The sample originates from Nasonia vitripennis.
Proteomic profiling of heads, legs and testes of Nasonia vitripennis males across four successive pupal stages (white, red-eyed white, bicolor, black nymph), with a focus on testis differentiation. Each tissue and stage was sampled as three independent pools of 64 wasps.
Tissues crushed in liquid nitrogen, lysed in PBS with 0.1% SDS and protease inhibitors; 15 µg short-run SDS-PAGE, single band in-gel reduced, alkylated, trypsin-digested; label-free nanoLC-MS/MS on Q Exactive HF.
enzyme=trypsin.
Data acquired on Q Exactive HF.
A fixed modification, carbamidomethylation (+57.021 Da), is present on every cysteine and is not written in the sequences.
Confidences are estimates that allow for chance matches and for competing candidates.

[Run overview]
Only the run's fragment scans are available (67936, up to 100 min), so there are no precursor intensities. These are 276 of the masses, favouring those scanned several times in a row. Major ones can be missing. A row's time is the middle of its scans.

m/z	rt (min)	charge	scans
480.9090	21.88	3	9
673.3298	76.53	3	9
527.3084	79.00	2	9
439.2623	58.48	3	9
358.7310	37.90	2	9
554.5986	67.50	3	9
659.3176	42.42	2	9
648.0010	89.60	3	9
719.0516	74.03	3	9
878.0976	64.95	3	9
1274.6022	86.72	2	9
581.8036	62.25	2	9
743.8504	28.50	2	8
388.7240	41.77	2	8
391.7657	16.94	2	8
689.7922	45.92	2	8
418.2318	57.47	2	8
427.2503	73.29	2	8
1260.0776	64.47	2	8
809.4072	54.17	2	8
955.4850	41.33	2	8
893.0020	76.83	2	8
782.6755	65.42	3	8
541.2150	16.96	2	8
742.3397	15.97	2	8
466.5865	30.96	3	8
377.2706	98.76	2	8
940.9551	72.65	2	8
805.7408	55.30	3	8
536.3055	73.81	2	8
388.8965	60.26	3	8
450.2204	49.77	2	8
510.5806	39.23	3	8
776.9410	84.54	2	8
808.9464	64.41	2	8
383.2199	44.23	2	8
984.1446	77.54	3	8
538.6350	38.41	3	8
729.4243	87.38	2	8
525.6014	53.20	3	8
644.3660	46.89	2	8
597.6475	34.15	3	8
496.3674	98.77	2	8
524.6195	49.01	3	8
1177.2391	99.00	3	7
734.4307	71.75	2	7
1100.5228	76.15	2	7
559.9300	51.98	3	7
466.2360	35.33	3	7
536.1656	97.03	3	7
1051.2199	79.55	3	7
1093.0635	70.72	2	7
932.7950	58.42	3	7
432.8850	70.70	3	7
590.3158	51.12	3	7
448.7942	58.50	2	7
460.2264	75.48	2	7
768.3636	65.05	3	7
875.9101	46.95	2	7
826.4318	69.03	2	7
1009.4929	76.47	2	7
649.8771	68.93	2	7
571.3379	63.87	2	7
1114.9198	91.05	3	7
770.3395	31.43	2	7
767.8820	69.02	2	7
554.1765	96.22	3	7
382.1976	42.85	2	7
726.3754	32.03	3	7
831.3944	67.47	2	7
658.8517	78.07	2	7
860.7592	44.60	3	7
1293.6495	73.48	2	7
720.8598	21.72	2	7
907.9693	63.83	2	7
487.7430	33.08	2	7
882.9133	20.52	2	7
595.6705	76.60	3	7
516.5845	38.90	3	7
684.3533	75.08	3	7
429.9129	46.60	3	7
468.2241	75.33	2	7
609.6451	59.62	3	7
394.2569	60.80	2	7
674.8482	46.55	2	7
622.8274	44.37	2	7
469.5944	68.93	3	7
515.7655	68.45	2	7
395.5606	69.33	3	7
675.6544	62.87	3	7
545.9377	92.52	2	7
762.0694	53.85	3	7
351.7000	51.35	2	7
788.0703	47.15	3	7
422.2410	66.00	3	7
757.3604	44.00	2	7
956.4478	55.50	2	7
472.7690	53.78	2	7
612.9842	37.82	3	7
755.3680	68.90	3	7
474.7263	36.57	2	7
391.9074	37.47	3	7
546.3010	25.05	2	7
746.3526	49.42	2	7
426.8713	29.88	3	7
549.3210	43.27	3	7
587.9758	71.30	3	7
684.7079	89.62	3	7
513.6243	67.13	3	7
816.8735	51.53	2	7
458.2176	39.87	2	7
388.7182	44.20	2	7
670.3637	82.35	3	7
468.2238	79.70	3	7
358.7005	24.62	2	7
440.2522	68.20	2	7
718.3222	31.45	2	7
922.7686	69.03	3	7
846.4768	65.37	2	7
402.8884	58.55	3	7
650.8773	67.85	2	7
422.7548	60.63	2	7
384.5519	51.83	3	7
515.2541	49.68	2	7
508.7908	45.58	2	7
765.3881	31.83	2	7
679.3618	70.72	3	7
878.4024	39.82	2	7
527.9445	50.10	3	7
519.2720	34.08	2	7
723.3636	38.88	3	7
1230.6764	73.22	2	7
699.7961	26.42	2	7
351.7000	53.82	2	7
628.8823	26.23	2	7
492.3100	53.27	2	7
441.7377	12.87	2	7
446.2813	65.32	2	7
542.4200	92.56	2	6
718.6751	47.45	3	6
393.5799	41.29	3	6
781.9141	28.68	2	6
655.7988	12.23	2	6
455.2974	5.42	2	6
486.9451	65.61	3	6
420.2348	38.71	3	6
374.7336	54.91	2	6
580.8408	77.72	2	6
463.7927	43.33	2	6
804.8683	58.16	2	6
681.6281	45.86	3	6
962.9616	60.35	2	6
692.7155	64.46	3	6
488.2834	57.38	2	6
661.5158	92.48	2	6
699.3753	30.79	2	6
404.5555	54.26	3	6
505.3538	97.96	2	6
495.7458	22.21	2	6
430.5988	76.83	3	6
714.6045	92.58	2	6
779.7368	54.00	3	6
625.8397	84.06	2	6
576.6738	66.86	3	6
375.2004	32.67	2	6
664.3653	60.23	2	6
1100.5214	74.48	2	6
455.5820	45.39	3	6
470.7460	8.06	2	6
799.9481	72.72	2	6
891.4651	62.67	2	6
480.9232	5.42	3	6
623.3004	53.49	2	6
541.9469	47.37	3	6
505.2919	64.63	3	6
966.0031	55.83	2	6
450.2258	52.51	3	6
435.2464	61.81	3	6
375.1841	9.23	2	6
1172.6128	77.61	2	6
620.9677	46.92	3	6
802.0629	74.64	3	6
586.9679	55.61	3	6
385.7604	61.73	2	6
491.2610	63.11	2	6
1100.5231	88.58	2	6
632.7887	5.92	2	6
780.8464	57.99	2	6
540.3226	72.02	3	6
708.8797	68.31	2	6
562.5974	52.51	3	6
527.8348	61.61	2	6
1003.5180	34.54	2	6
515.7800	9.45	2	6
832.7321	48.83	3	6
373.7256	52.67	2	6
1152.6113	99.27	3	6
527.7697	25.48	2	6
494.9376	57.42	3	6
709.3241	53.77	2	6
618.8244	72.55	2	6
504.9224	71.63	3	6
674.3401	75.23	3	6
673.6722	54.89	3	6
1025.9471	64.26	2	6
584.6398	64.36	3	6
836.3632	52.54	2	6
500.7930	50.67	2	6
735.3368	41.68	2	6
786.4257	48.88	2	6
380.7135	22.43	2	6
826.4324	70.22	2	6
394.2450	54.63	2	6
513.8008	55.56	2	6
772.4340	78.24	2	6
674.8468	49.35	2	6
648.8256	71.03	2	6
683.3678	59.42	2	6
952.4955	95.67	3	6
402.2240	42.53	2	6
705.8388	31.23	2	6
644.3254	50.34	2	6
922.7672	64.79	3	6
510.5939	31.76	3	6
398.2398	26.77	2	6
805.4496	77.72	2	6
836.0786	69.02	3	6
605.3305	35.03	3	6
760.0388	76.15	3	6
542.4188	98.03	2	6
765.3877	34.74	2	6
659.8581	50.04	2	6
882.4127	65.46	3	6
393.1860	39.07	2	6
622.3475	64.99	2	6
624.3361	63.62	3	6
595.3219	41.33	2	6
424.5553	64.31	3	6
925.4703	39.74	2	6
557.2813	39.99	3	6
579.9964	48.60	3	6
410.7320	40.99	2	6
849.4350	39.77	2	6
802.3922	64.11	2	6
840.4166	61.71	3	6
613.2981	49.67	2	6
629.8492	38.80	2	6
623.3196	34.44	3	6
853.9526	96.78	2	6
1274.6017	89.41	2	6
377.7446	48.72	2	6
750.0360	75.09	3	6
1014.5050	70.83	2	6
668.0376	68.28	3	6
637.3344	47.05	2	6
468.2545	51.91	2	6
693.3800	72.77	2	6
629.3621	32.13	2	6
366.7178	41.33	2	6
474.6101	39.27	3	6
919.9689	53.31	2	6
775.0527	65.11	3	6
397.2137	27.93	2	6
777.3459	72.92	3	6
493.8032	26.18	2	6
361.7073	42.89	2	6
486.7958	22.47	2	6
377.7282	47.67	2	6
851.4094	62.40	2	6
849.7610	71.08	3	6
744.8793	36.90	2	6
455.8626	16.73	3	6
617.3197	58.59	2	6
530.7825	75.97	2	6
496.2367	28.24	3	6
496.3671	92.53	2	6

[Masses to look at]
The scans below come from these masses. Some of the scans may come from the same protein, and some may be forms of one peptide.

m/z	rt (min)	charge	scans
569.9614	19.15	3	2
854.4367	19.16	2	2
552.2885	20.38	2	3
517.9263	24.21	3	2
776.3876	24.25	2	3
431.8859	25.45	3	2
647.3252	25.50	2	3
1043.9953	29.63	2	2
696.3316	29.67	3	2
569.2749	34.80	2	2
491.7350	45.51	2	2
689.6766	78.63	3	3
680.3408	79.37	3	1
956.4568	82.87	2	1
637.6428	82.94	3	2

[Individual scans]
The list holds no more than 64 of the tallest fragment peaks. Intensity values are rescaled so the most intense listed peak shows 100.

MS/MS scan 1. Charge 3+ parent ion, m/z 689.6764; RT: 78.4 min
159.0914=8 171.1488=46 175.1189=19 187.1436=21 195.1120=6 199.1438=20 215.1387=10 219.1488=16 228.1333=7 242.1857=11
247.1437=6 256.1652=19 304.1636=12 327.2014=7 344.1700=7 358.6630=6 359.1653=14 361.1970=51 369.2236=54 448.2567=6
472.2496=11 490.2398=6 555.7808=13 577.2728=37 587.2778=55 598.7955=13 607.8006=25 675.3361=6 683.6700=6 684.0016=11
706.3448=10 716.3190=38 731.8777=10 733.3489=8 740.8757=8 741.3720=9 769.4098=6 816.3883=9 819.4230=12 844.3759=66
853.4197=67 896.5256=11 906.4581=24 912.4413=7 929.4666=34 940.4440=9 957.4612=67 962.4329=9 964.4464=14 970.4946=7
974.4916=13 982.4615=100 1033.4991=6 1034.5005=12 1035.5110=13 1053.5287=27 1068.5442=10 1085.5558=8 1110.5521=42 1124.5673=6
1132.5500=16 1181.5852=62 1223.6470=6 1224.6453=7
Hits:
#1 RSDLDEQLKEYISEWR: very high
Identified fragments:
159.0914 immonium W
175.1189 y1+
242.1857 internal LK
344.1700 y2-NH3+
358.6630 b6++
359.1653 b3+
361.1970 y2+
472.2496 b4+
490.2398 y3+
555.7808 y8++
577.2728 y4+
587.2778 b5+
598.7955 b10-H2O++
607.8006 b10++
683.6700 precursor-H2O+++
684.0016 precursor-NH3+++
716.3190 b6+
740.8757 y11++
741.3720 y11++ isotope
816.3883 a7+
844.3759 b7+
853.4197 y6+
912.4413 y14++
929.4666 a8+
940.4440 b8-NH3+
957.4612 b8+
964.4464 y7-H2O+
982.4615 y7+
1085.5558 b9+
1110.5521 y8+
1223.6470 y9+
1224.6453 y9+ isotope

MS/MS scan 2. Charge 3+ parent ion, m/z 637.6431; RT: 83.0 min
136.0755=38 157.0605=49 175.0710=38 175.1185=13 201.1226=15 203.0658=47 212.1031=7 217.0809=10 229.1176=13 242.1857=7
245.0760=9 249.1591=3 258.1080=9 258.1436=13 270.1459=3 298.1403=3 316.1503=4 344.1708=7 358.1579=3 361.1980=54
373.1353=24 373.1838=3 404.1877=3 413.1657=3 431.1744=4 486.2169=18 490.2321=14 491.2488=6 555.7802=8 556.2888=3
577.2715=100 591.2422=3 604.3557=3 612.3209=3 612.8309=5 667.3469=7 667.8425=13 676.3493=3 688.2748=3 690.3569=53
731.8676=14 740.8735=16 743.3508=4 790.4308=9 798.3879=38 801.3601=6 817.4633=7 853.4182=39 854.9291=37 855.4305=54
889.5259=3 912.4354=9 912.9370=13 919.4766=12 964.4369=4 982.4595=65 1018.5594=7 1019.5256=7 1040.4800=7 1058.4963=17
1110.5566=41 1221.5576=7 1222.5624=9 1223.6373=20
Compared with scan 1, the neutral mass is about 156.10 Da lighter. The peaks in common include that scan's y4+, y6+, y7+, y8+, y8++, y9+, y11++ and y14++. Shifted by that mass: scan 1's b3+ to 203.0658 (b2+ here), b4+ to 316.1503 (b3+ here), b5+ to 431.1744 (b4+ here), b7+ to 688.2748 (b6+ here), b8+ to 801.3601 (b7+ here).
Hits:
#1 SDLDEQLKEYISEWR: very high
Identified fragments:
136.0755 immonium Y
175.0710 a2+
175.1185 y1+
201.1226 internal IS
203.0658 b2+
217.0809 internal SE
229.1176 internal DL
242.1857 internal LK
245.0760 internal DE
258.1080 internal EQ
258.1436 internal KE
298.1403 b3-H2O+
316.1503 b3+
344.1708 y2-NH3+
358.1579 internal LDE
361.1980 y2+
373.1353 internal DEQ
413.1657 b4-H2O+
431.1744 b4+
486.2169 internal LDEQ
555.7802 y8++
577.2715 y4+
612.3209 y9++
667.3469 y10-H2O++
667.8425 y10-NH3++
676.3493 y10++
688.2748 b6+
690.3569 y5+
731.8676 y11-H2O++
740.8735 y11++
798.3879 y12++
801.3601 b7+
853.4182 y6+
854.9291 y13++
855.4305 y13++ isotope
912.4354 y14++
912.9370 y14++ isotope
982.4595 y7+
1040.4800 b9-H2O+
1058.4963 b9+
1110.5566 y8+
1221.5576 b10+
1222.5624 b10+ isotope
1223.6373 y9+

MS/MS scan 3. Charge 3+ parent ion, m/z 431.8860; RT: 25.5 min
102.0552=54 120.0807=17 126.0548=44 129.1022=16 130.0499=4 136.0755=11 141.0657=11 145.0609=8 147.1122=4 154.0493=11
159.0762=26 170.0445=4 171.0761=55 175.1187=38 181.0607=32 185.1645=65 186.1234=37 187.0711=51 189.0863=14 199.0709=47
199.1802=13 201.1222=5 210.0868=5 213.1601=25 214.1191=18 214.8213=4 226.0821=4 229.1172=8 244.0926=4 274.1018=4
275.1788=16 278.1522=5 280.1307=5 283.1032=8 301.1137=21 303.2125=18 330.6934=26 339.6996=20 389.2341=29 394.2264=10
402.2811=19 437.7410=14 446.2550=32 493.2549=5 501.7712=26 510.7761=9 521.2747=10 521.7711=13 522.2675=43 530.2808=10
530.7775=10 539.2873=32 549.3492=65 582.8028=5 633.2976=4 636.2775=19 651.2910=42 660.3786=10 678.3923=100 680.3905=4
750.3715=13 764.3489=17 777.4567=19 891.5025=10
Hits:
#1 ESGENVEFVKR: very high
Identified fragments:
102.0552 a1+
120.0807 immonium F
145.0609 internal SG
159.0762 internal GE-CO
175.1187 y1+
186.1234 internal NV-CO
187.0711 internal GE
189.0863 a2+
199.0709 b2-H2O+
201.1222 internal VE-CO
214.1191 internal NV
226.0821 internal EN-H2O
229.1172 internal VE
244.0926 internal EN
274.1018 b3+
275.1788 y4++
283.1032 internal GEN-H2O
301.1137 internal GEN
303.2125 y2+
330.6934 y5-H2O++
339.6996 y5++
389.2341 y6++
402.2811 y3+
437.7410 y7-NH3++
446.2550 y7++
501.7712 y8-H2O++
510.7761 y8++
530.2808 y9-H2O++
530.7775 y9-NH3++
539.2873 y9++
549.3492 y4+
582.8028 y10++
660.3786 y5-H2O+
678.3923 y5+
777.4567 y6+
891.5025 y7+

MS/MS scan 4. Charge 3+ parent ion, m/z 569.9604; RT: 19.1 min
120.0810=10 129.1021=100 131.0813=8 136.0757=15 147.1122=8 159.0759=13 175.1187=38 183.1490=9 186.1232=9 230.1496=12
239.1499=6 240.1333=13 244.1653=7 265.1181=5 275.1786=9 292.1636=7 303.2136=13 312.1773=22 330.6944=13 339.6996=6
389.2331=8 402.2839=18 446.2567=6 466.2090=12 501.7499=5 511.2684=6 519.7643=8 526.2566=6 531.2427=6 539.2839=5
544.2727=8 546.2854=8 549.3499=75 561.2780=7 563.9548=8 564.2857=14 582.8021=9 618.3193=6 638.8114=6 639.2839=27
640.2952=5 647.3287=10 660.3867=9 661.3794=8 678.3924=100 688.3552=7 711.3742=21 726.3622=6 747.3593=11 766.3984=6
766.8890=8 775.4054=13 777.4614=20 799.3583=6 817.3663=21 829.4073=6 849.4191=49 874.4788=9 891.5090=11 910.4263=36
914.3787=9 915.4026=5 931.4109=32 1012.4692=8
Against scan 3, this peptide measures about 414.22 Da heavier. Shared peaks include scan 3's y5+, y5++, y6+, y6++, y7+, y7++, y9++ and y10++.
Hits:
#1 ASQKESGENVEFVKR: very high
Identified fragments:
120.0810 immonium F
131.0813 a2+
159.0759 b2+
175.1187 y1+
275.1786 y4++
303.2136 y2+
330.6944 y5-H2O++
339.6996 y5++
389.2331 y6++
402.2839 y3+
446.2567 y7++
466.2090 b9++
526.2566 b5-H2O+
539.2839 y9++
544.2727 b5+
549.3499 y4+
563.9548 precursor-H2O+++
564.2857 precursor-NH3+++
582.8021 y10++
638.8114 y11-NH3++
647.3287 y11++
660.3867 y5-H2O+
678.3924 y5+
711.3742 y12++
766.3984 y13-H2O++
766.8890 y13-NH3++
775.4054 y13++
777.4614 y6+
799.3583 b8-H2O+
817.3663 b8+
874.4788 y7-NH3+
891.5090 y7+
914.3787 b9-NH3+
931.4109 b9+
1012.4692 b10-H2O+

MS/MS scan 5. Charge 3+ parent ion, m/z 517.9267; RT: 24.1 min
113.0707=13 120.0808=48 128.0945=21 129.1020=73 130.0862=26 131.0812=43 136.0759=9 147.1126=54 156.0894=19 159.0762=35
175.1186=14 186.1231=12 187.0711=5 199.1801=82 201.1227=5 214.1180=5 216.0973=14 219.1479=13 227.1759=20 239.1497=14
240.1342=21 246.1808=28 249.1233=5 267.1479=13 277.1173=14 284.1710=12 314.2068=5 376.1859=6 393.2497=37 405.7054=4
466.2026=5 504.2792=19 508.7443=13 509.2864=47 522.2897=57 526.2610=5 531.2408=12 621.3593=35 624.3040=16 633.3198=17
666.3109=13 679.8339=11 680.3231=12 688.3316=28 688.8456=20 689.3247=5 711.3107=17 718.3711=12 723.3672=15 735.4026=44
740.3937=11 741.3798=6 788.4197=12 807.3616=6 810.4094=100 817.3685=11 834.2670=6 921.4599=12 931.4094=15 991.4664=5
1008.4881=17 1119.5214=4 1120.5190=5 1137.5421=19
Against scan 4, this peptide measures about 156.10 Da lighter. The peaks in common include scan 4's b2+, b8+ and b9+. Shifted by that mass: scan 4's y2+ to 147.1126 (y1+ here), y3+ to 246.1808 (y2+ here), y4+ to 393.2497 (y3+ here), y5+ to 522.2897 (y4+ here), y6+ to 621.3593 (y5+ here).
Hits:
#1 ASQKESGENVEFVK: very high
Identified fragments:
120.0808 immonium F
129.1020 y1-H2O+
130.0862 y1-NH3+
131.0812 a2+
147.1126 y1+
159.0762 b2+
186.1231 internal NV-CO
187.0711 internal GE
214.1180 internal NV
216.0973 internal SQ
246.1808 y2+
249.1233 internal EF-CO
277.1173 internal EF
376.1859 internal VEF
393.2497 y3+
504.2792 y4-H2O+
522.2897 y4+
526.2610 b5-H2O+
621.3593 y5+
633.3198 y11++
688.3316 b7+
718.3711 y6-NH3+
735.4026 y6+
817.3685 b8+
921.4599 y8+
931.4094 b9+
991.4664 y9-NH3+
1008.4881 y9+
1119.5214 y10-H2O+
1120.5190 y10-NH3+
1137.5421 y10+

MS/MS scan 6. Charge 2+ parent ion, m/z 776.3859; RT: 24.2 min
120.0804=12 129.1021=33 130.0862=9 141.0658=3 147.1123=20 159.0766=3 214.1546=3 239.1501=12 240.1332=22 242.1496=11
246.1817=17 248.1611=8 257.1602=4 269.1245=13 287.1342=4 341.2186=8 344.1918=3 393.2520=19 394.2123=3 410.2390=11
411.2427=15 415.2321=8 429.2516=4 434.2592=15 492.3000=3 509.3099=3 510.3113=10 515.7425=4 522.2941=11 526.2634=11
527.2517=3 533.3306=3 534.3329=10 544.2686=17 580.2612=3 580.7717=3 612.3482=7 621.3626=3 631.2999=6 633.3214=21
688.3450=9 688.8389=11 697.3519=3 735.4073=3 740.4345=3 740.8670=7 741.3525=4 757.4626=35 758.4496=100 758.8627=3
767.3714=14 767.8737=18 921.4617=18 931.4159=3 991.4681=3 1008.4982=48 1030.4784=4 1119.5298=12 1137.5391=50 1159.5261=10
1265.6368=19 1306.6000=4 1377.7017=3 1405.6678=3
Same neutral mass as scan 5, at another charge and at about the same time. The peaks in common include scan 5's y3+, y4+, y5+, y6+, y8+, y9+, y10+ and y11++.
Hits:
#1 ASQKESGENVEFVK: very high
Identified fragments:
120.0804 immonium F
129.1021 y1-H2O+
130.0862 y1-NH3+
141.0658 b2-H2O+
147.1123 y1+
159.0766 b2+
246.1817 y2+
257.1602 internal QK
269.1245 b3-H2O+
287.1342 b3+
344.1918 internal SQK
393.2520 y3+
415.2321 b4+
515.7425 b10++
522.2941 y4+
526.2634 b5-H2O+
527.2517 b5-NH3+
544.2686 b5+
580.2612 b11++
621.3626 y5+
631.2999 b6+
633.3214 y11++
688.3450 y12-H2O++
688.8389 y12-NH3++
697.3519 y12++
735.4073 y6+
740.8670 y13++
767.3714 precursor-H2O++
767.8737 precursor-NH3++
921.4617 y8+
931.4159 b9+
991.4681 y9-NH3+
1008.4982 y9+
1030.4784 b10+
1119.5298 y10-H2O+
1137.5391 y10+
1159.5261 b11+
1265.6368 y11+
1306.6000 b12+
1405.6678 b13+

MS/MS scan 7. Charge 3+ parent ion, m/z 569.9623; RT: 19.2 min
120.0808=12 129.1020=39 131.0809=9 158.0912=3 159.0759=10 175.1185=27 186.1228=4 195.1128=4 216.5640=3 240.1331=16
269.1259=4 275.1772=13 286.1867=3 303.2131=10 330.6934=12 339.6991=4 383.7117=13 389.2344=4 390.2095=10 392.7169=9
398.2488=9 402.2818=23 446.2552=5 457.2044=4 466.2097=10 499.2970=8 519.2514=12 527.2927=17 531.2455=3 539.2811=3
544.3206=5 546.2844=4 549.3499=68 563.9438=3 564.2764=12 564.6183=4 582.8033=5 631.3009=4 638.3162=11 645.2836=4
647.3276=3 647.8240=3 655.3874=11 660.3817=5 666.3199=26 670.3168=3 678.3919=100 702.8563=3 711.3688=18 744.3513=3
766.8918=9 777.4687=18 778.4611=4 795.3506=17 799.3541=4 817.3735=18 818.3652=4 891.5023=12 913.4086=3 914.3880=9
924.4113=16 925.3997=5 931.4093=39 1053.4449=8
The same precursor as scan 4 and at about the same time. Recurring here: scan 4's y5++, y6++, y7+, y7++, y9++, y10++, y11++ and y12++.
Hits:
#1 ASQKESGENVEFVKR: very high
Identified fragments:
120.0808 immonium F
131.0809 a2+
158.0912 y1-NH3+
159.0759 b2+
175.1185 y1+
269.1259 b3-H2O+
275.1772 y4++
286.1867 y2-NH3+
303.2131 y2+
330.6934 y5-H2O++
339.6991 y5++
389.2344 y6++
402.2818 y3+
446.2552 y7++
457.2044 b9-H2O++
466.2097 b9++
539.2811 y9++
549.3499 y4+
582.8033 y10++
631.3009 b6+
638.3162 y11-H2O++
645.2836 b12-NH3++
647.3276 y11++
647.8240 y11++ isotope
660.3817 y5-H2O+
670.3168 b7-H2O+
678.3919 y5+
702.8563 y12-NH3++
711.3688 y12++
766.8918 y13-NH3++
799.3541 b8-H2O+
817.3735 b8+
891.5023 y7+
914.3880 b9-NH3+
931.4093 b9+
Probably co-isolated: RIQEKEEEFENTR (3+), giving y3+ 390.2095, b3+ 398.2488, y4+ 519.2514, b4+ 527.2927, b5+ 655.3874, y5+ 666.3199, y8+ 1053.4449

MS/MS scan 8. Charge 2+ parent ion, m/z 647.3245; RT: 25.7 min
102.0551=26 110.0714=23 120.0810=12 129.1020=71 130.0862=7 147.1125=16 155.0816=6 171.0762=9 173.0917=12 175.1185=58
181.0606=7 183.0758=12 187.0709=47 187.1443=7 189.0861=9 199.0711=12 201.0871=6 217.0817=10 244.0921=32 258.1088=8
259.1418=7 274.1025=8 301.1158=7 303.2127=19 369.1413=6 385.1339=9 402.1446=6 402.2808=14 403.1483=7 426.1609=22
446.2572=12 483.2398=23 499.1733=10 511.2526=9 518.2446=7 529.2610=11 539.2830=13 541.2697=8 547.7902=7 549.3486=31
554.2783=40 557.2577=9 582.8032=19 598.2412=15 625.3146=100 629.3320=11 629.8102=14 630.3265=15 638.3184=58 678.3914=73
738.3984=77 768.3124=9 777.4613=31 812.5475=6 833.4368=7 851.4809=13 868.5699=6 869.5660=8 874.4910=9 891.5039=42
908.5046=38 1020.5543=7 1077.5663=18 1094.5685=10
Same neutral mass as scan 3, at another charge and at about the same time. Recurring here: scan 3's y3+, y4+, y5+, y6+, y7+, y7++, y9++ and y10++.
Hits:
#1 ESGENVEFVKR: very high
Identified fragments:
102.0551 a1+
120.0810 immonium F
175.1185 y1+
187.0709 internal GE
189.0861 a2+
199.0711 b2-H2O+
217.0817 b2+
244.0921 internal EN
274.1025 b3+
301.1158 internal GEN
303.2127 y2+
385.1339 b4-H2O+
402.2808 y3+
403.1483 b4+
446.2572 y7++
499.1733 b5-H2O+
539.2830 y9++
549.3486 y4+
582.8032 y10++
598.2412 b6-H2O+
638.3184 precursor-H2O++
678.3914 y5+
777.4613 y6+
891.5039 y7+
1020.5543 y8+
1077.5663 y9+
Probably co-isolated: EAGEGLIAAGNHR (2+), giving b2+ 201.0871, b3+ 258.1088, y4+ 483.2398, y5+ 554.2783, b6+ 557.2577, y6+ 625.3146, y7+ 738.3984, y8+ 851.4809, y9+ 908.5046, y11+ 1094.5685

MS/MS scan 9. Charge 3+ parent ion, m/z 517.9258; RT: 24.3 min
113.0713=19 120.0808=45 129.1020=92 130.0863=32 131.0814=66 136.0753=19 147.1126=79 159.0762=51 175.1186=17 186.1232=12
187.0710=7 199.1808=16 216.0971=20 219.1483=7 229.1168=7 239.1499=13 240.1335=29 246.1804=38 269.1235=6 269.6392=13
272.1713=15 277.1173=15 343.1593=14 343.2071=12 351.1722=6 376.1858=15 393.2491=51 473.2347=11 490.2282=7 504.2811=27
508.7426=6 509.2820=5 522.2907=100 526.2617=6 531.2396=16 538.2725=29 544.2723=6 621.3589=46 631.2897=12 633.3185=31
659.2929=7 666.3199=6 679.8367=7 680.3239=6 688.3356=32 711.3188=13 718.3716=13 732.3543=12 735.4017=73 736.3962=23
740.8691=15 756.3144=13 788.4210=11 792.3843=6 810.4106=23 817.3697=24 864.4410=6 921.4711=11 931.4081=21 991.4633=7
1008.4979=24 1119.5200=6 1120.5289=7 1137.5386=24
Same neutral mass as scan 6, at another charge and at about the same time. Shared peaks include that scan's y4+, y5+, y6+, y8+, y9+, y10+, y11++ and y13++.
Hits:
#1 ASQKESGENVEFVK: very high
Identified fragments:
120.0808 immonium F
129.1020 y1-H2O+
130.0863 y1-NH3+
131.0814 a2+
147.1126 y1+
159.0762 b2+
187.0710 internal GE
216.0971 internal SQ
229.1168 internal VE
246.1804 y2+
269.1235 b3-H2O+
277.1173 internal EF
343.1593 internal ENV
376.1858 internal VEF
393.2491 y3+
473.2347 internal SQKE
490.2282 internal NVEF
504.2811 y4-H2O+
522.2907 y4+
526.2617 b5-H2O+
544.2723 b5+
621.3589 y5+
633.3185 y11++
718.3716 y6-NH3+
732.3543 y13-NH3++
735.4017 y6+
740.8691 y13++
817.3697 b8+
864.4410 y7+
921.4711 y8+
931.4081 b9+
991.4633 y9-NH3+
1008.4979 y9+
1119.5200 y10-H2O+
1120.5289 y10-H2O+ isotope
1137.5386 y10+

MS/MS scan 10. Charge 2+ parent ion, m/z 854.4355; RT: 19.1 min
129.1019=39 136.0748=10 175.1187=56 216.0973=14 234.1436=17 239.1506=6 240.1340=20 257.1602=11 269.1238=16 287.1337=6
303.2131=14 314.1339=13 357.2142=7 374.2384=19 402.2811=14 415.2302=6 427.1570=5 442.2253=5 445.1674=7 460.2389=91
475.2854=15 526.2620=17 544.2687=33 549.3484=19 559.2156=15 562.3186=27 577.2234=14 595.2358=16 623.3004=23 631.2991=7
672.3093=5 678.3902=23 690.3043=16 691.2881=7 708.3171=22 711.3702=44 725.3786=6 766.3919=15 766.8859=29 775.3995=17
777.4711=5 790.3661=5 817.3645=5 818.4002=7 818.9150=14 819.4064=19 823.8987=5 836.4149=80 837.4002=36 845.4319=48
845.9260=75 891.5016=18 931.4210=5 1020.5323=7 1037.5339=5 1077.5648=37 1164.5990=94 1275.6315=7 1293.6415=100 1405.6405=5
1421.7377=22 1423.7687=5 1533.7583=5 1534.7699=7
Same neutral mass as scan 4, in a different charge state and at about the same time. The peaks in common include scan 4's y1+, y2+, y3+, y4+, y5+, y7+, y12++ and y13++.
Hits:
#1 ASQKESGENVEFVKR: very high
Identified fragments:
175.1187 y1+
216.0973 internal SQ
257.1602 internal QK
269.1238 b3-H2O+
287.1337 b3+
303.2131 y2+
402.2811 y3+
415.2302 b4+
526.2620 b5-H2O+
544.2687 b5+
549.3484 y4+
631.2991 b6+
678.3902 y5+
711.3702 y12++
766.3919 y13-H2O++
766.8859 y13-NH3++
775.3995 y13++
817.3645 b8+
818.9150 y14++
845.4319 precursor-H2O++
845.9260 precursor-NH3++
891.5016 y7+
1020.5323 y8+
1077.5648 y9+
1164.5990 y10+
1275.6315 y11-H2O+
1293.6415 y11+
1405.6405 b13+
1421.7377 y12+
1533.7583 b14+
1534.7699 b14+ isotope

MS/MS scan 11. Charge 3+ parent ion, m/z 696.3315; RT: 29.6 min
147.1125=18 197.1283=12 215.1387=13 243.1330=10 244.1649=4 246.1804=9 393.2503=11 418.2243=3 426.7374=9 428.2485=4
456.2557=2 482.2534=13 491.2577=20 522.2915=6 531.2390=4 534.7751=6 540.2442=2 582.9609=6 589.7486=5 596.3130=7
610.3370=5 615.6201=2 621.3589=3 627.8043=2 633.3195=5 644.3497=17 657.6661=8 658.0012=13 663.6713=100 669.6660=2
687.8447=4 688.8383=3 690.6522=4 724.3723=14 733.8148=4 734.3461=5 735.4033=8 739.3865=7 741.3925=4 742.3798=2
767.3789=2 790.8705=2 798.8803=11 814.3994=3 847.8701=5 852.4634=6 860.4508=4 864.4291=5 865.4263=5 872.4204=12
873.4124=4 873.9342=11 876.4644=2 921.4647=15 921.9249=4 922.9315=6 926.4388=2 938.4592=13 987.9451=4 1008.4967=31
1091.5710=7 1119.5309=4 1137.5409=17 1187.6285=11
Against scan 5, the neutral mass is about 535.21 Da heavier. The peaks in common include that scan's y3+, y4+, y5+, y6+, y8+, y9+, y10+ and y11++.
Hits:
#1 IEGRAS(ph)QKESGENVEFVK: high
Identified fragments:
147.1125 y1+
197.1283 y3++
215.1387 a2+
243.1330 b2+
246.1804 y2+
393.2503 y3+
426.7374 b8-H3PO4++
456.2557 b4+
491.2577 b9-H3PO4++
522.2915 y4+
531.2390 b9-H2O++
534.7751 b10-H3PO4++
540.2442 b9++
596.3130 b6-H3PO4+
615.6201 y16+++
621.3589 y5+
627.8043 b12-H3PO4++
633.3195 y11++
663.6713 precursor-H3PO4+++
688.8383 y12-NH3++
690.6522 precursor-NH3+++
724.3723 b7-H3PO4+
733.8148 b13++
735.4033 y6+
767.3789 y14-H3PO4++
798.8803 b15-H3PO4++
847.8701 b15++
852.4634 b8-H3PO4+
872.4204 b16-H3PO4++
873.9342 y16-H3PO4++
921.4647 y8+
922.9315 y16++
938.4592 y17-H3PO4++
1008.4967 y9+
1119.5309 y10-H2O+
1137.5409 y10+

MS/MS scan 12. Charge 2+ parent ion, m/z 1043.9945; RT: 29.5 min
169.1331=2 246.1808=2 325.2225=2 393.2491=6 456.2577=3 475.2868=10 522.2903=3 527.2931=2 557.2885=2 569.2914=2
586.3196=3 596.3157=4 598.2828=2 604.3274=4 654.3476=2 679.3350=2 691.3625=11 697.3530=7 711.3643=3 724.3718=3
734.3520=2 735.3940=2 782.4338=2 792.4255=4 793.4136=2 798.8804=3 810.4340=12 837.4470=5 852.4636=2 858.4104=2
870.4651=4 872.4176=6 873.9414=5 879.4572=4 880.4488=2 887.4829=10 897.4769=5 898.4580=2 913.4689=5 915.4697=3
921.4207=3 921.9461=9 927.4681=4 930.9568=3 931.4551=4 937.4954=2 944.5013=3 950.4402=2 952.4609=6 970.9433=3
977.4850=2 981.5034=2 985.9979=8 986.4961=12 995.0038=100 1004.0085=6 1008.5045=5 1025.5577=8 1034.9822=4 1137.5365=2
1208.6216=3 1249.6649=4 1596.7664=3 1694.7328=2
Same neutral mass as scan 11, in a different charge state and at about the same time. Shared peaks include scan 11's b4+, y2+, y3+, y4+, y6+, y9+ and y10+.
Hits:
#1 IEGRAS(ph)QKESGENVEFVK: very high
Identified fragments:
246.1808 y2+
393.2491 y3+
456.2577 b4+
522.2903 y4+
527.2931 b5+
596.3157 b6-H3PO4+
604.3274 y5-NH3+
697.3530 y12++
724.3718 b7-H3PO4+
734.3520 b14-H3PO4++
735.3940 y6+
798.8804 b15-H3PO4++
852.4636 b8-H3PO4+
872.4176 b16-H3PO4++
873.9414 y16-H3PO4++
921.4207 b16++
921.9461 b17-H3PO4++
950.4402 b8+
970.9433 b17++
981.5034 b9-H3PO4+
995.0038 precursor-H3PO4++
1008.5045 y9+
1034.9822 precursor-H2O++
1137.5365 y10+
1596.7664 b15-H3PO4+
1694.7328 b15+

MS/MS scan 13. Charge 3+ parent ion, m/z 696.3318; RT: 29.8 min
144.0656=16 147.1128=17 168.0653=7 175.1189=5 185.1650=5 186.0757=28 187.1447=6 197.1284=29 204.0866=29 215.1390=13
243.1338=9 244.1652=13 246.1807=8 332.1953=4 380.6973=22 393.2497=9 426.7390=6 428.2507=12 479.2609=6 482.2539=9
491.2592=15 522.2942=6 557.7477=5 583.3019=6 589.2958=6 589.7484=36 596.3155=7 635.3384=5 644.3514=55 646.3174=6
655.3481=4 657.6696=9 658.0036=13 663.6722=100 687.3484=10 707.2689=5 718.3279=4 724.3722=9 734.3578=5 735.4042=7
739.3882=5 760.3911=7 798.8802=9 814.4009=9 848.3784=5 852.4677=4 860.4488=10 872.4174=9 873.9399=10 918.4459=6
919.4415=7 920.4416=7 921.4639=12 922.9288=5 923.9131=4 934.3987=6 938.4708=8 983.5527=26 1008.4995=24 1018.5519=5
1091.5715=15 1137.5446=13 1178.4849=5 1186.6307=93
Same neutral mass as scan 12, at another charge and at about the same time. Shared peaks include that scan's y2+, y3+, y4+, y6+, y9+ and y10+.
Hits:
#1 IEGRAS(ph)QKESGENVEFVK: high
Identified fragments:
147.1128 y1+
197.1284 y3++
215.1390 a2+
243.1338 b2+
246.1807 y2+
393.2497 y3+
426.7390 b8-H3PO4++
491.2592 b9-H3PO4++
522.2942 y4+
596.3155 b6-H3PO4+
663.6722 precursor-H3PO4+++
724.3722 b7-H3PO4+
734.3578 b14-H3PO4++
735.4042 y6+
798.8802 b15-H3PO4++
852.4677 b8-H3PO4+
872.4174 b16-H3PO4++
873.9399 y16-H3PO4++
921.4639 y8+
922.9288 y16++
938.4708 y17-H3PO4++
1008.4995 y9+
1137.5446 y10+

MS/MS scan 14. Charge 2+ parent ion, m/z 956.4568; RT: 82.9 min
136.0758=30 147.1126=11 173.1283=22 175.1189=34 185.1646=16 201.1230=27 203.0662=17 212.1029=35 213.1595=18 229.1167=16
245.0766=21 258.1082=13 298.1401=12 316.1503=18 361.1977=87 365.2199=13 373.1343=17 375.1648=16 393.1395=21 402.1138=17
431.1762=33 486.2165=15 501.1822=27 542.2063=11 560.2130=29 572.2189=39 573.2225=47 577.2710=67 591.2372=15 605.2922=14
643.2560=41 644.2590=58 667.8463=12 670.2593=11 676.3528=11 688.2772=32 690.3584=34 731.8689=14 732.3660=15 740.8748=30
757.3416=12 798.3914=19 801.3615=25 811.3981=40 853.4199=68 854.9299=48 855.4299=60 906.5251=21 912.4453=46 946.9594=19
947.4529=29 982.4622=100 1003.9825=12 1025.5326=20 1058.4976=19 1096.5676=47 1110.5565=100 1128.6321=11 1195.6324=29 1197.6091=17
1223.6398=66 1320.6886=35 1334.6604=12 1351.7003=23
Hits:
#1 SDLDEQLKEYISEWR as its M+1 isotope: very high
Identified fragments:
136.0758 immonium Y
173.1283 internal IS-CO
175.1189 y1+
201.1230 internal IS
203.0662 b2+
229.1167 internal DL
245.0766 internal DE
258.1082 internal EQ
298.1401 b3-H2O+
316.1503 b3+
361.1977 y2+
373.1343 internal DEQ
431.1762 b4+
486.2165 internal LDEQ
542.2063 b5-H2O+
577.2710 y4+
667.8463 y10-NH3++
676.3528 y10++
688.2772 b6+
690.3584 y5+
731.8689 y11-H2O++
732.3660 y11-NH3++
740.8748 y11++
798.3914 y12++
801.3615 b7+
853.4199 y6+
854.9299 y13++
855.4299 y13++ isotope
912.4453 y14++
946.9594 precursor-H2O++
947.4529 precursor-NH3++
982.4622 y7+
1058.4976 b9+
1110.5565 y8+
1223.6398 y9+
1351.7003 y10+

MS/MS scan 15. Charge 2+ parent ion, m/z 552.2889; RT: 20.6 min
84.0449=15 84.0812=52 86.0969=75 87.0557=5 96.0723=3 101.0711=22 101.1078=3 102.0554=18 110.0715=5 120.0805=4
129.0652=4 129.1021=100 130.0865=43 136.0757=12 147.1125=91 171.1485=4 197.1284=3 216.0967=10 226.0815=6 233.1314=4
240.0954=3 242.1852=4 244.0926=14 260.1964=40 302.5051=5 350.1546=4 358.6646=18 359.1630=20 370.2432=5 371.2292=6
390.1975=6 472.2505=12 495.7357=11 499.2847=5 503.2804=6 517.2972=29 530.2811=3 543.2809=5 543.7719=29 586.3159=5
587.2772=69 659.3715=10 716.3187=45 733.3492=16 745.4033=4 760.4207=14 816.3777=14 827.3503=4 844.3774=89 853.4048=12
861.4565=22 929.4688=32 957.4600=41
Relative to scan 1, the neutral mass is about 963.44 Da lighter. Shared peaks include that scan's b3+, b4+, b5+, b6+, b6++, b7+ and b8+. Moved by the same mass: scan 1's y8+ to 147.1125 (y1+ here), y9+ to 260.1964 (y2+ here).
Hits:
#1 RSDLDEQLK: very high
Identified fragments:
84.0449 immonium E-H2O
84.0812 immonium K-NH3
86.0969 immonium L/I
101.0711 immonium Q
101.1078 immonium K
102.0554 immonium E
129.1021 y1-H2O+
130.0865 y1-NH3+
147.1125 y1+
242.1852 y2-H2O+
260.1964 y2+
358.6646 b6++
359.1630 b3+
370.2432 y3-H2O+
371.2292 y3-NH3+
472.2505 b4+
499.2847 y4-H2O+
517.2972 y4+
543.2809 precursor-H2O++
543.7719 precursor-NH3++
587.2772 b5+
716.3187 b6+
745.4033 y6+
816.3777 a7+
827.3503 b7-NH3+
844.3774 b7+
929.4688 a8+
957.4600 b8+
Probably co-isolated: NETTGVINEK (2+), giving b2+ 244.0926, y3+ 390.1975, y4+ 503.2804, y6+ 659.3715, y7+ 760.4207

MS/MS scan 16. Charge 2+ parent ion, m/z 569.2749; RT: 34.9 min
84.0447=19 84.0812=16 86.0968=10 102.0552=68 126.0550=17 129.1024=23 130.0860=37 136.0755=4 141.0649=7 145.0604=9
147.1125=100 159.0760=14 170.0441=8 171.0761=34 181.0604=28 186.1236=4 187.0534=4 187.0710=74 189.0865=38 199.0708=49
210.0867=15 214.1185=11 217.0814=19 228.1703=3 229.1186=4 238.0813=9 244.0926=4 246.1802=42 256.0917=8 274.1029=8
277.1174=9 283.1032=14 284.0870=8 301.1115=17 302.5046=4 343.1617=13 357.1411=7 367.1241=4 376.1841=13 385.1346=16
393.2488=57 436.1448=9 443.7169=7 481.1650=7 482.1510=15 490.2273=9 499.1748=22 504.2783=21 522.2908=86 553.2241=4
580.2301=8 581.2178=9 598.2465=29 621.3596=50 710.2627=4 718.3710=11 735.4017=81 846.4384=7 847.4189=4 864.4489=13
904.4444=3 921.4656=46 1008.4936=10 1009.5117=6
Compared with scan 8, the neutral mass is about 156.10 Da lighter. The peaks in common include scan 8's b2+ and b3+. Moved by the same mass: that scan's y2+ to 147.1125 (y1+ here), y3+ to 246.1802 (y2+ here), y4+ to 393.2488 (y3+ here), y5+ to 522.2908 (y4+ here), y6+ to 621.3596 (y5+ here).
Hits:
#1 ESGENVEFVK: very high
Identified fragments:
84.0447 immonium E-H2O
84.0812 immonium K-NH3
102.0552 a1+
129.1024 y1-H2O+
130.0860 y1-NH3+
145.0604 internal SG
147.1125 y1+
159.0760 internal GE-CO
186.1236 internal NV-CO
187.0710 internal GE
189.0865 a2+
199.0708 b2-H2O+
214.1185 internal NV
217.0814 b2+
228.1703 y2-H2O+
229.1186 internal VE
244.0926 internal EN
246.1802 y2+
256.0917 b3-H2O+
274.1029 b3+
277.1174 internal EF
283.1032 internal GEN-H2O
301.1115 internal GEN
343.1617 internal ENV
376.1841 internal VEF
385.1346 b4-H2O+
393.2488 y3+
490.2273 internal NVEF
499.1748 b5-H2O+
504.2783 y4-H2O+
522.2908 y4+
598.2465 b6-H2O+
621.3596 y5+
718.3710 y6-NH3+
735.4017 y6+
846.4384 y7-H2O+
847.4189 y7-NH3+
864.4489 y7+
904.4444 y8-NH3+
921.4656 y8+
1008.4936 y9+

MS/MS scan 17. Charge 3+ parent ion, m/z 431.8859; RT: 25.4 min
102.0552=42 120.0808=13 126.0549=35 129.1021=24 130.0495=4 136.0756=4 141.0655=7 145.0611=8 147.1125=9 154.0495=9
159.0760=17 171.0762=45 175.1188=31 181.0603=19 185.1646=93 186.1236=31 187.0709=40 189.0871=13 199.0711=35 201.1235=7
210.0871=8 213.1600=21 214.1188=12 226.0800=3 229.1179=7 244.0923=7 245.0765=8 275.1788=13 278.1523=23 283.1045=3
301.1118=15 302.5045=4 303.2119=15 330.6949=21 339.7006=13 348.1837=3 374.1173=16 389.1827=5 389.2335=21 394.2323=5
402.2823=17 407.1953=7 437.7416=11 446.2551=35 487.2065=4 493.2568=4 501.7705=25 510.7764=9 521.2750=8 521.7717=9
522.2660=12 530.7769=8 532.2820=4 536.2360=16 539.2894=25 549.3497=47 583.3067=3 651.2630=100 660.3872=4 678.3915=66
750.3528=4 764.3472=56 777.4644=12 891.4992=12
The same precursor as scan 3 and at about the same time. The peaks in common include scan 3's y5+, y5++, y6+, y6++, y7+, y7++, y8++ and y9++.
Hits:
#1 ESGENVEFVKR: very high
Identified fragments:
102.0552 a1+
120.0808 immonium F
145.0611 internal SG
159.0760 internal GE-CO
175.1188 y1+
186.1236 internal NV-CO
187.0709 internal GE
189.0871 a2+
199.0711 b2-H2O+
201.1235 internal VE-CO
214.1188 internal NV
226.0800 internal EN-H2O
229.1179 internal VE
244.0923 internal EN
275.1788 y4++
283.1045 internal GEN-H2O
301.1118 internal GEN
303.2119 y2+
330.6949 y5-H2O++
339.7006 y5++
389.2335 y6++
402.2823 y3+
437.7416 y7-NH3++
446.2551 y7++
501.7705 y8-H2O++
510.7764 y8++
530.7769 y9-NH3++
539.2894 y9++
549.3497 y4+
660.3872 y5-H2O+
678.3915 y5+
777.4644 y6+
891.4992 y7+

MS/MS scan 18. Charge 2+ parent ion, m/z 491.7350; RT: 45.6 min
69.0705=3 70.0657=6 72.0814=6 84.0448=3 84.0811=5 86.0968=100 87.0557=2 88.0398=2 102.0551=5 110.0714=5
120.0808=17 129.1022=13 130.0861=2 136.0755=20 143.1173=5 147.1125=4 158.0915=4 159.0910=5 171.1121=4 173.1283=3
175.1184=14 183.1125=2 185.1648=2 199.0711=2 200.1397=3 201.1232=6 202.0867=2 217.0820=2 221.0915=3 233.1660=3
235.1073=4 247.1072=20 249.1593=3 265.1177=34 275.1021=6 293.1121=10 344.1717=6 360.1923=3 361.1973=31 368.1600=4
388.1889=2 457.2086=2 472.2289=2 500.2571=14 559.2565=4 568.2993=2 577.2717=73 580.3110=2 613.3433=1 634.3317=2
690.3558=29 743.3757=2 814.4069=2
Against scan 2, the neutral mass is about 928.45 Da lighter. Recurring here: that scan's y1+, y2+, y4+ and y5+. Shifted by that mass: that scan's b10+ to 293.1121 (b2+ here).
Hits:
#1 EYISEWR: very high
Identified fragments:
84.0448 immonium E-H2O
86.0968 immonium L/I
102.0551 a1+
136.0755 immonium Y
158.0915 y1-NH3+
159.0910 immonium W
173.1283 internal IS-CO
175.1184 y1+
183.1125 internal IS-H2O
199.0711 internal SE-H2O
201.1232 internal IS
217.0820 internal SE
265.1177 a2+
275.1021 b2-H2O+
293.1121 b2+
344.1717 y2-NH3+
361.1973 y2+
388.1889 b3-H2O+
472.2289 y3-H2O+
559.2565 y4-H2O+
577.2717 y4+
690.3558 y5+

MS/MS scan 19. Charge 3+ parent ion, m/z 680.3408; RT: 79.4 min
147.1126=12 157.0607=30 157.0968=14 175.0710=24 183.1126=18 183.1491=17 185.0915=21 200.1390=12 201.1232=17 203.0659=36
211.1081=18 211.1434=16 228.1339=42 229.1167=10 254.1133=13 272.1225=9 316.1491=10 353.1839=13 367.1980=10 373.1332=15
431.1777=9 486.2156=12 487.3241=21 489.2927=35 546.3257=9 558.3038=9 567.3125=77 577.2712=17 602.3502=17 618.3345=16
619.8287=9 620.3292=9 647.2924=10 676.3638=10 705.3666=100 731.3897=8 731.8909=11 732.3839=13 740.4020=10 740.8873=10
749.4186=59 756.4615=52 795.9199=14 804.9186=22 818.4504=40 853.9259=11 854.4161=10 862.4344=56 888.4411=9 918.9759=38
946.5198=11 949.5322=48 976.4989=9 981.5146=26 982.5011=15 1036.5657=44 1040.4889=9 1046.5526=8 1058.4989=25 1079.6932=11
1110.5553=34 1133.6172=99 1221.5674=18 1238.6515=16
Against scan 2, this peptide measures about 128.09 Da heavier. Shared peaks include that scan's b2+, b3+, b4+, b9+ and b10+. Moved by the same mass: that scan's y2+ to 489.2927 (y3+ here), y4+ to 705.3666 (y5+ here), y5+ to 818.4504 (y6+ here), y6+ to 981.5146 (y7+ here), y7+ to 1110.5553 (y8+ here).
Hits:
#1 SDLDEQLKEYISEWRK: very high
Identified fragments:
147.1126 y1+
175.0710 a2+
183.1126 internal IS-H2O
201.1232 internal IS
203.0659 b2+
229.1167 internal DL
316.1491 b3+
353.1839 y5++
373.1332 internal DEQ
431.1777 b4+
486.2156 internal LDEQ
489.2927 y3+
618.3345 y4+
619.8287 y9++
620.3292 y9++ isotope
705.3666 y5+
731.3897 y11-H2O++
731.8909 y11-NH3++
740.4020 y11++
795.9199 y12-H2O++
804.9186 y12++
818.4504 y6+
853.9259 y13-NH3++
862.4344 y13++
918.9759 y14++
976.4989 y15++
981.5146 y7+
1040.4889 b9-H2O+
1058.4989 b9+
1110.5553 y8+
1221.5674 b10+
1238.6515 y9+
Probably co-isolated: INPSSIFDIQVK (2+), giving b2+ 228.1339, y4+ 487.3241, y5+ 602.3502, y6+ 749.4186, y8+ 949.5322, y9+ 1036.5657, y10+ 1133.6172

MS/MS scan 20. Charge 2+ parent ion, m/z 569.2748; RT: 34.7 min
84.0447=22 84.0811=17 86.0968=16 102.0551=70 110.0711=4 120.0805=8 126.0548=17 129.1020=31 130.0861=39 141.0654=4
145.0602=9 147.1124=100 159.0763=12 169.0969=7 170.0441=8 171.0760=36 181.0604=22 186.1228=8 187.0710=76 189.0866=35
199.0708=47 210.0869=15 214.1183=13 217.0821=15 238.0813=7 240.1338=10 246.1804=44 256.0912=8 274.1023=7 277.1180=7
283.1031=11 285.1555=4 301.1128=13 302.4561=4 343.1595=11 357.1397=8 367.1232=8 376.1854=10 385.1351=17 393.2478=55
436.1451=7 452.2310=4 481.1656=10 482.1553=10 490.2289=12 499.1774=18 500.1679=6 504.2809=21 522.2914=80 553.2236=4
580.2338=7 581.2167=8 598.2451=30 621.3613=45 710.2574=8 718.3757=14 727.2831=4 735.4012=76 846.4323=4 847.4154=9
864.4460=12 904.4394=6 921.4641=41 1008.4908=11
Same precursor as scan 16 and at about the same time. Shared peaks include that scan's y2+, y3+, y4+, y5+, y6+, y7+, y8+ and y9+.
Hits:
#1 ESGENVEFVK: very high
Identified fragments:
84.0447 immonium E-H2O
84.0811 immonium K-NH3
102.0551 a1+
120.0805 immonium F
129.1020 y1-H2O+
130.0861 y1-NH3+
145.0602 internal SG
147.1124 y1+
159.0763 internal GE-CO
186.1228 internal NV-CO
187.0710 internal GE
189.0866 a2+
199.0708 b2-H2O+
214.1183 internal NV
217.0821 b2+
246.1804 y2+
256.0912 b3-H2O+
274.1023 b3+
277.1180 internal EF
283.1031 internal GEN-H2O
301.1128 internal GEN
343.1595 internal ENV
376.1854 internal VEF
385.1351 b4-H2O+
393.2478 y3+
452.2310 y8-H2O++
490.2289 internal NVEF
499.1774 b5-H2O+
504.2809 y4-H2O+
522.2914 y4+
598.2451 b6-H2O+
621.3613 y5+
718.3757 y6-NH3+
727.2831 b7-H2O+
735.4012 y6+
846.4323 y7-H2O+
847.4154 y7-NH3+
864.4460 y7+
904.4394 y8-NH3+
921.4641 y8+
1008.4908 y9+

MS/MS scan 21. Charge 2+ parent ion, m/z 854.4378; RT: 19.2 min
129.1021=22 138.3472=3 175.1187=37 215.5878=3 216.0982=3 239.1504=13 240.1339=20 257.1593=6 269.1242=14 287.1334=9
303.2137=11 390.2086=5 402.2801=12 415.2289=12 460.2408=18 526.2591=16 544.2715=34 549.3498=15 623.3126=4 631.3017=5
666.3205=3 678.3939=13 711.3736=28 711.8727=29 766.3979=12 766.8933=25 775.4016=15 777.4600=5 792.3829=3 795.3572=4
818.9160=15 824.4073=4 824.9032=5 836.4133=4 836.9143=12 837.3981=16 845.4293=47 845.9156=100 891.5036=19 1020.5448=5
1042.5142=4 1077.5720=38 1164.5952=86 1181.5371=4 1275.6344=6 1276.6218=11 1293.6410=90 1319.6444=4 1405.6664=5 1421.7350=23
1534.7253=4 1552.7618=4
The same neutral mass as scan 4, at another charge and at about the same time. The peaks in common include scan 4's y2+, y3+, y4+, y5+, y6+, y7+, y12++ and y13++.
Hits:
#1 ASQKESGENVEFVKR: very high
Identified fragments:
175.1187 y1+
216.0982 internal SQ
257.1593 internal QK
269.1242 b3-H2O+
287.1334 b3+
303.2137 y2+
402.2801 y3+
415.2289 b4+
526.2591 b5-H2O+
544.2715 b5+
549.3498 y4+
631.3017 b6+
678.3939 y5+
711.3736 y12++
711.8727 y12++ isotope
766.3979 y13-H2O++
766.8933 y13-NH3++
775.4016 y13++
777.4600 y6+
818.9160 y14++
845.4293 precursor-H2O++
845.9156 precursor-NH3++
891.5036 y7+
1020.5448 y8+
1077.5720 y9+
1164.5952 y10+
1275.6344 y11-H2O+
1276.6218 y11-NH3+
1293.6410 y11+
1405.6664 b13+
1421.7350 y12+
Probably co-isolated: RIQEKEEEFENTR (2+), giving y3+ 390.2086, y5+ 666.3205, y6+ 795.3572, b8+ 1042.5142, y9+ 1181.5371

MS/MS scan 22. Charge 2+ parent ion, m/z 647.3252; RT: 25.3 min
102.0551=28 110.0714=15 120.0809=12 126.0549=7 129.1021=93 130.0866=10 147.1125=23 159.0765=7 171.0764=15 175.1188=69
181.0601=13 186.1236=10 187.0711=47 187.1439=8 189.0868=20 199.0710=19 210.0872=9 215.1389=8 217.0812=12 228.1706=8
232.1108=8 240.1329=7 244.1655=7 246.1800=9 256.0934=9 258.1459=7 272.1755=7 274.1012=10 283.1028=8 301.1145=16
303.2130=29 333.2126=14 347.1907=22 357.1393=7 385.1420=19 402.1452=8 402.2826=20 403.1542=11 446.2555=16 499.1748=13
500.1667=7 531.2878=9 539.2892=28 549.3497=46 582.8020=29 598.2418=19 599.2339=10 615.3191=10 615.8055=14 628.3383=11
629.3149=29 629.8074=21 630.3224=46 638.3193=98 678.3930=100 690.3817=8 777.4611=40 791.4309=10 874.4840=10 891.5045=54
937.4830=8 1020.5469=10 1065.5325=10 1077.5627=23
Same neutral mass as scan 17, at another charge and at about the same time. Recurring here: that scan's y2+, y3+, y4+, y5+, y6+, y7+, y7++ and y9++.
Hits:
#1 ESGENVEFVKR: very high
Identified fragments:
102.0551 a1+
120.0809 immonium F
159.0765 internal GE-CO
175.1188 y1+
187.0711 internal GE
189.0868 a2+
199.0710 b2-H2O+
217.0812 b2+
228.1706 internal VK
256.0934 b3-H2O+
274.1012 b3+
283.1028 internal GEN-H2O
301.1145 internal GEN
303.2130 y2+
402.2826 y3+
446.2555 y7++
499.1748 b5-H2O+
500.1667 b5-NH3+
539.2892 y9++
549.3497 y4+
582.8020 y10++
598.2418 b6-H2O+
599.2339 b6-NH3+
638.3193 precursor-H2O++
678.3930 y5+
777.4611 y6+
874.4840 y7-NH3+
891.5045 y7+
1020.5469 y8+
1077.5627 y9+

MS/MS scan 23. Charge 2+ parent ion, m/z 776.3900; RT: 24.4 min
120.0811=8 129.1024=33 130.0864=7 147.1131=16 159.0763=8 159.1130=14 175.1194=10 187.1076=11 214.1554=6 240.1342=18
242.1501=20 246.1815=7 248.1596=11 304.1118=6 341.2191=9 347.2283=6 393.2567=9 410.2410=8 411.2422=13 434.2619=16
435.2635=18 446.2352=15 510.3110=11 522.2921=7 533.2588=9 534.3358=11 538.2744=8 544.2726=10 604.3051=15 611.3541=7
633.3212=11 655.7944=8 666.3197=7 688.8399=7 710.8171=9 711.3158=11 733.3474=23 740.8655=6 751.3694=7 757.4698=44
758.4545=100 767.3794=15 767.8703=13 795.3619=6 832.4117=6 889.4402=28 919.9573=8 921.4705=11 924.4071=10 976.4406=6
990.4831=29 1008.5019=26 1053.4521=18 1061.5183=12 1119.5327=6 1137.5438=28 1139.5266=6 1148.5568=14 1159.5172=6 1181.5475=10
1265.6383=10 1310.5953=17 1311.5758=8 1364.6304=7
The same neutral mass as scan 5, in a different charge state and at about the same time. Shared peaks include that scan's b2+, y1+, y2+, y4+, y8+, y9+, y10+ and y11++.
Hits:
#1 ASQKESGENVEFVK: very high
Identified fragments:
120.0811 immonium F
129.1024 y1-H2O+
130.0864 y1-NH3+
147.1131 y1+
159.0763 b2+
246.1815 y2+
522.2921 y4+
544.2726 b5+
633.3212 y11++
688.8399 y12-NH3++
740.8655 y13++
767.3794 precursor-H2O++
767.8703 precursor-NH3++
921.4705 y8+
990.4831 y9-H2O+
1008.5019 y9+
1119.5327 y10-H2O+
1137.5438 y10+
1159.5172 b11+
1265.6383 y11+
Probably co-isolated: SVSESATGVEASPSSR (2+), giving y1+ 175.1194, b2+ 187.1076, y4+ 446.2352, y6+ 604.3051, y7+ 733.3474, y8+ 832.4117, y9+ 889.4402, y11+ 1061.5183, y12+ 1148.5568, y14+ 1364.6304

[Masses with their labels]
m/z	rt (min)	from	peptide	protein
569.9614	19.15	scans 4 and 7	ASQKESGENVEFVKR	Troponin T (A0A7M7QA75)
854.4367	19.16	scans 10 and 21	ASQKESGENVEFVKR	Troponin T (A0A7M7QA75)
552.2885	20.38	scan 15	RSDLDEQLK	Troponin T (A0A7M7QA75)
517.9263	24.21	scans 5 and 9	ASQKESGENVEFVK	Troponin T (A0A7M7QA75)
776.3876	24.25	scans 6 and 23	ASQKESGENVEFVK	Troponin T (A0A7M7QA75)
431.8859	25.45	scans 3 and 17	ESGENVEFVKR	Troponin T (A0A7M7QA75)
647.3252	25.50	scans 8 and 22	ESGENVEFVKR	Troponin T (A0A7M7QA75)
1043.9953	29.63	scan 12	IEGRAS(ph)QKESGENVEFVK	Troponin T (A0A7M7QA75)
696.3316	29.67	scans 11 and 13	IEGRAS(ph)QKESGENVEFVK	Troponin T (A0A7M7QA75)
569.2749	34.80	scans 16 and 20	ESGENVEFVK	Troponin T (A0A7M7QA75)
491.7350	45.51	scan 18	EYISEWR	Troponin T (A0A7M7QA75)
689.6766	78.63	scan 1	RSDLDEQLKEYISEWR	Troponin T (A0A7M7QA75)
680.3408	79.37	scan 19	SDLDEQLKEYISEWRK	Troponin T (A0A7M7QA75)
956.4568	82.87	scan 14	SDLDEQLKEYISEWR as its M+1 isotope	Troponin T (A0A7M7QA75)
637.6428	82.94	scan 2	SDLDEQLKEYISEWR	Troponin T (A0A7M7QA75)

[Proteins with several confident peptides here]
- Scans 1, 2, 3, 4, 5, 6, 7, 8, 9, 10, 11, 12, 13, 14, 15, 16, 17, 18, 19, 20, 21, 22 and 23: 10 peptides of Troponin T (A0A7M7QA75). These scans cover residues 57-75 and 80-96 of its 435 residues.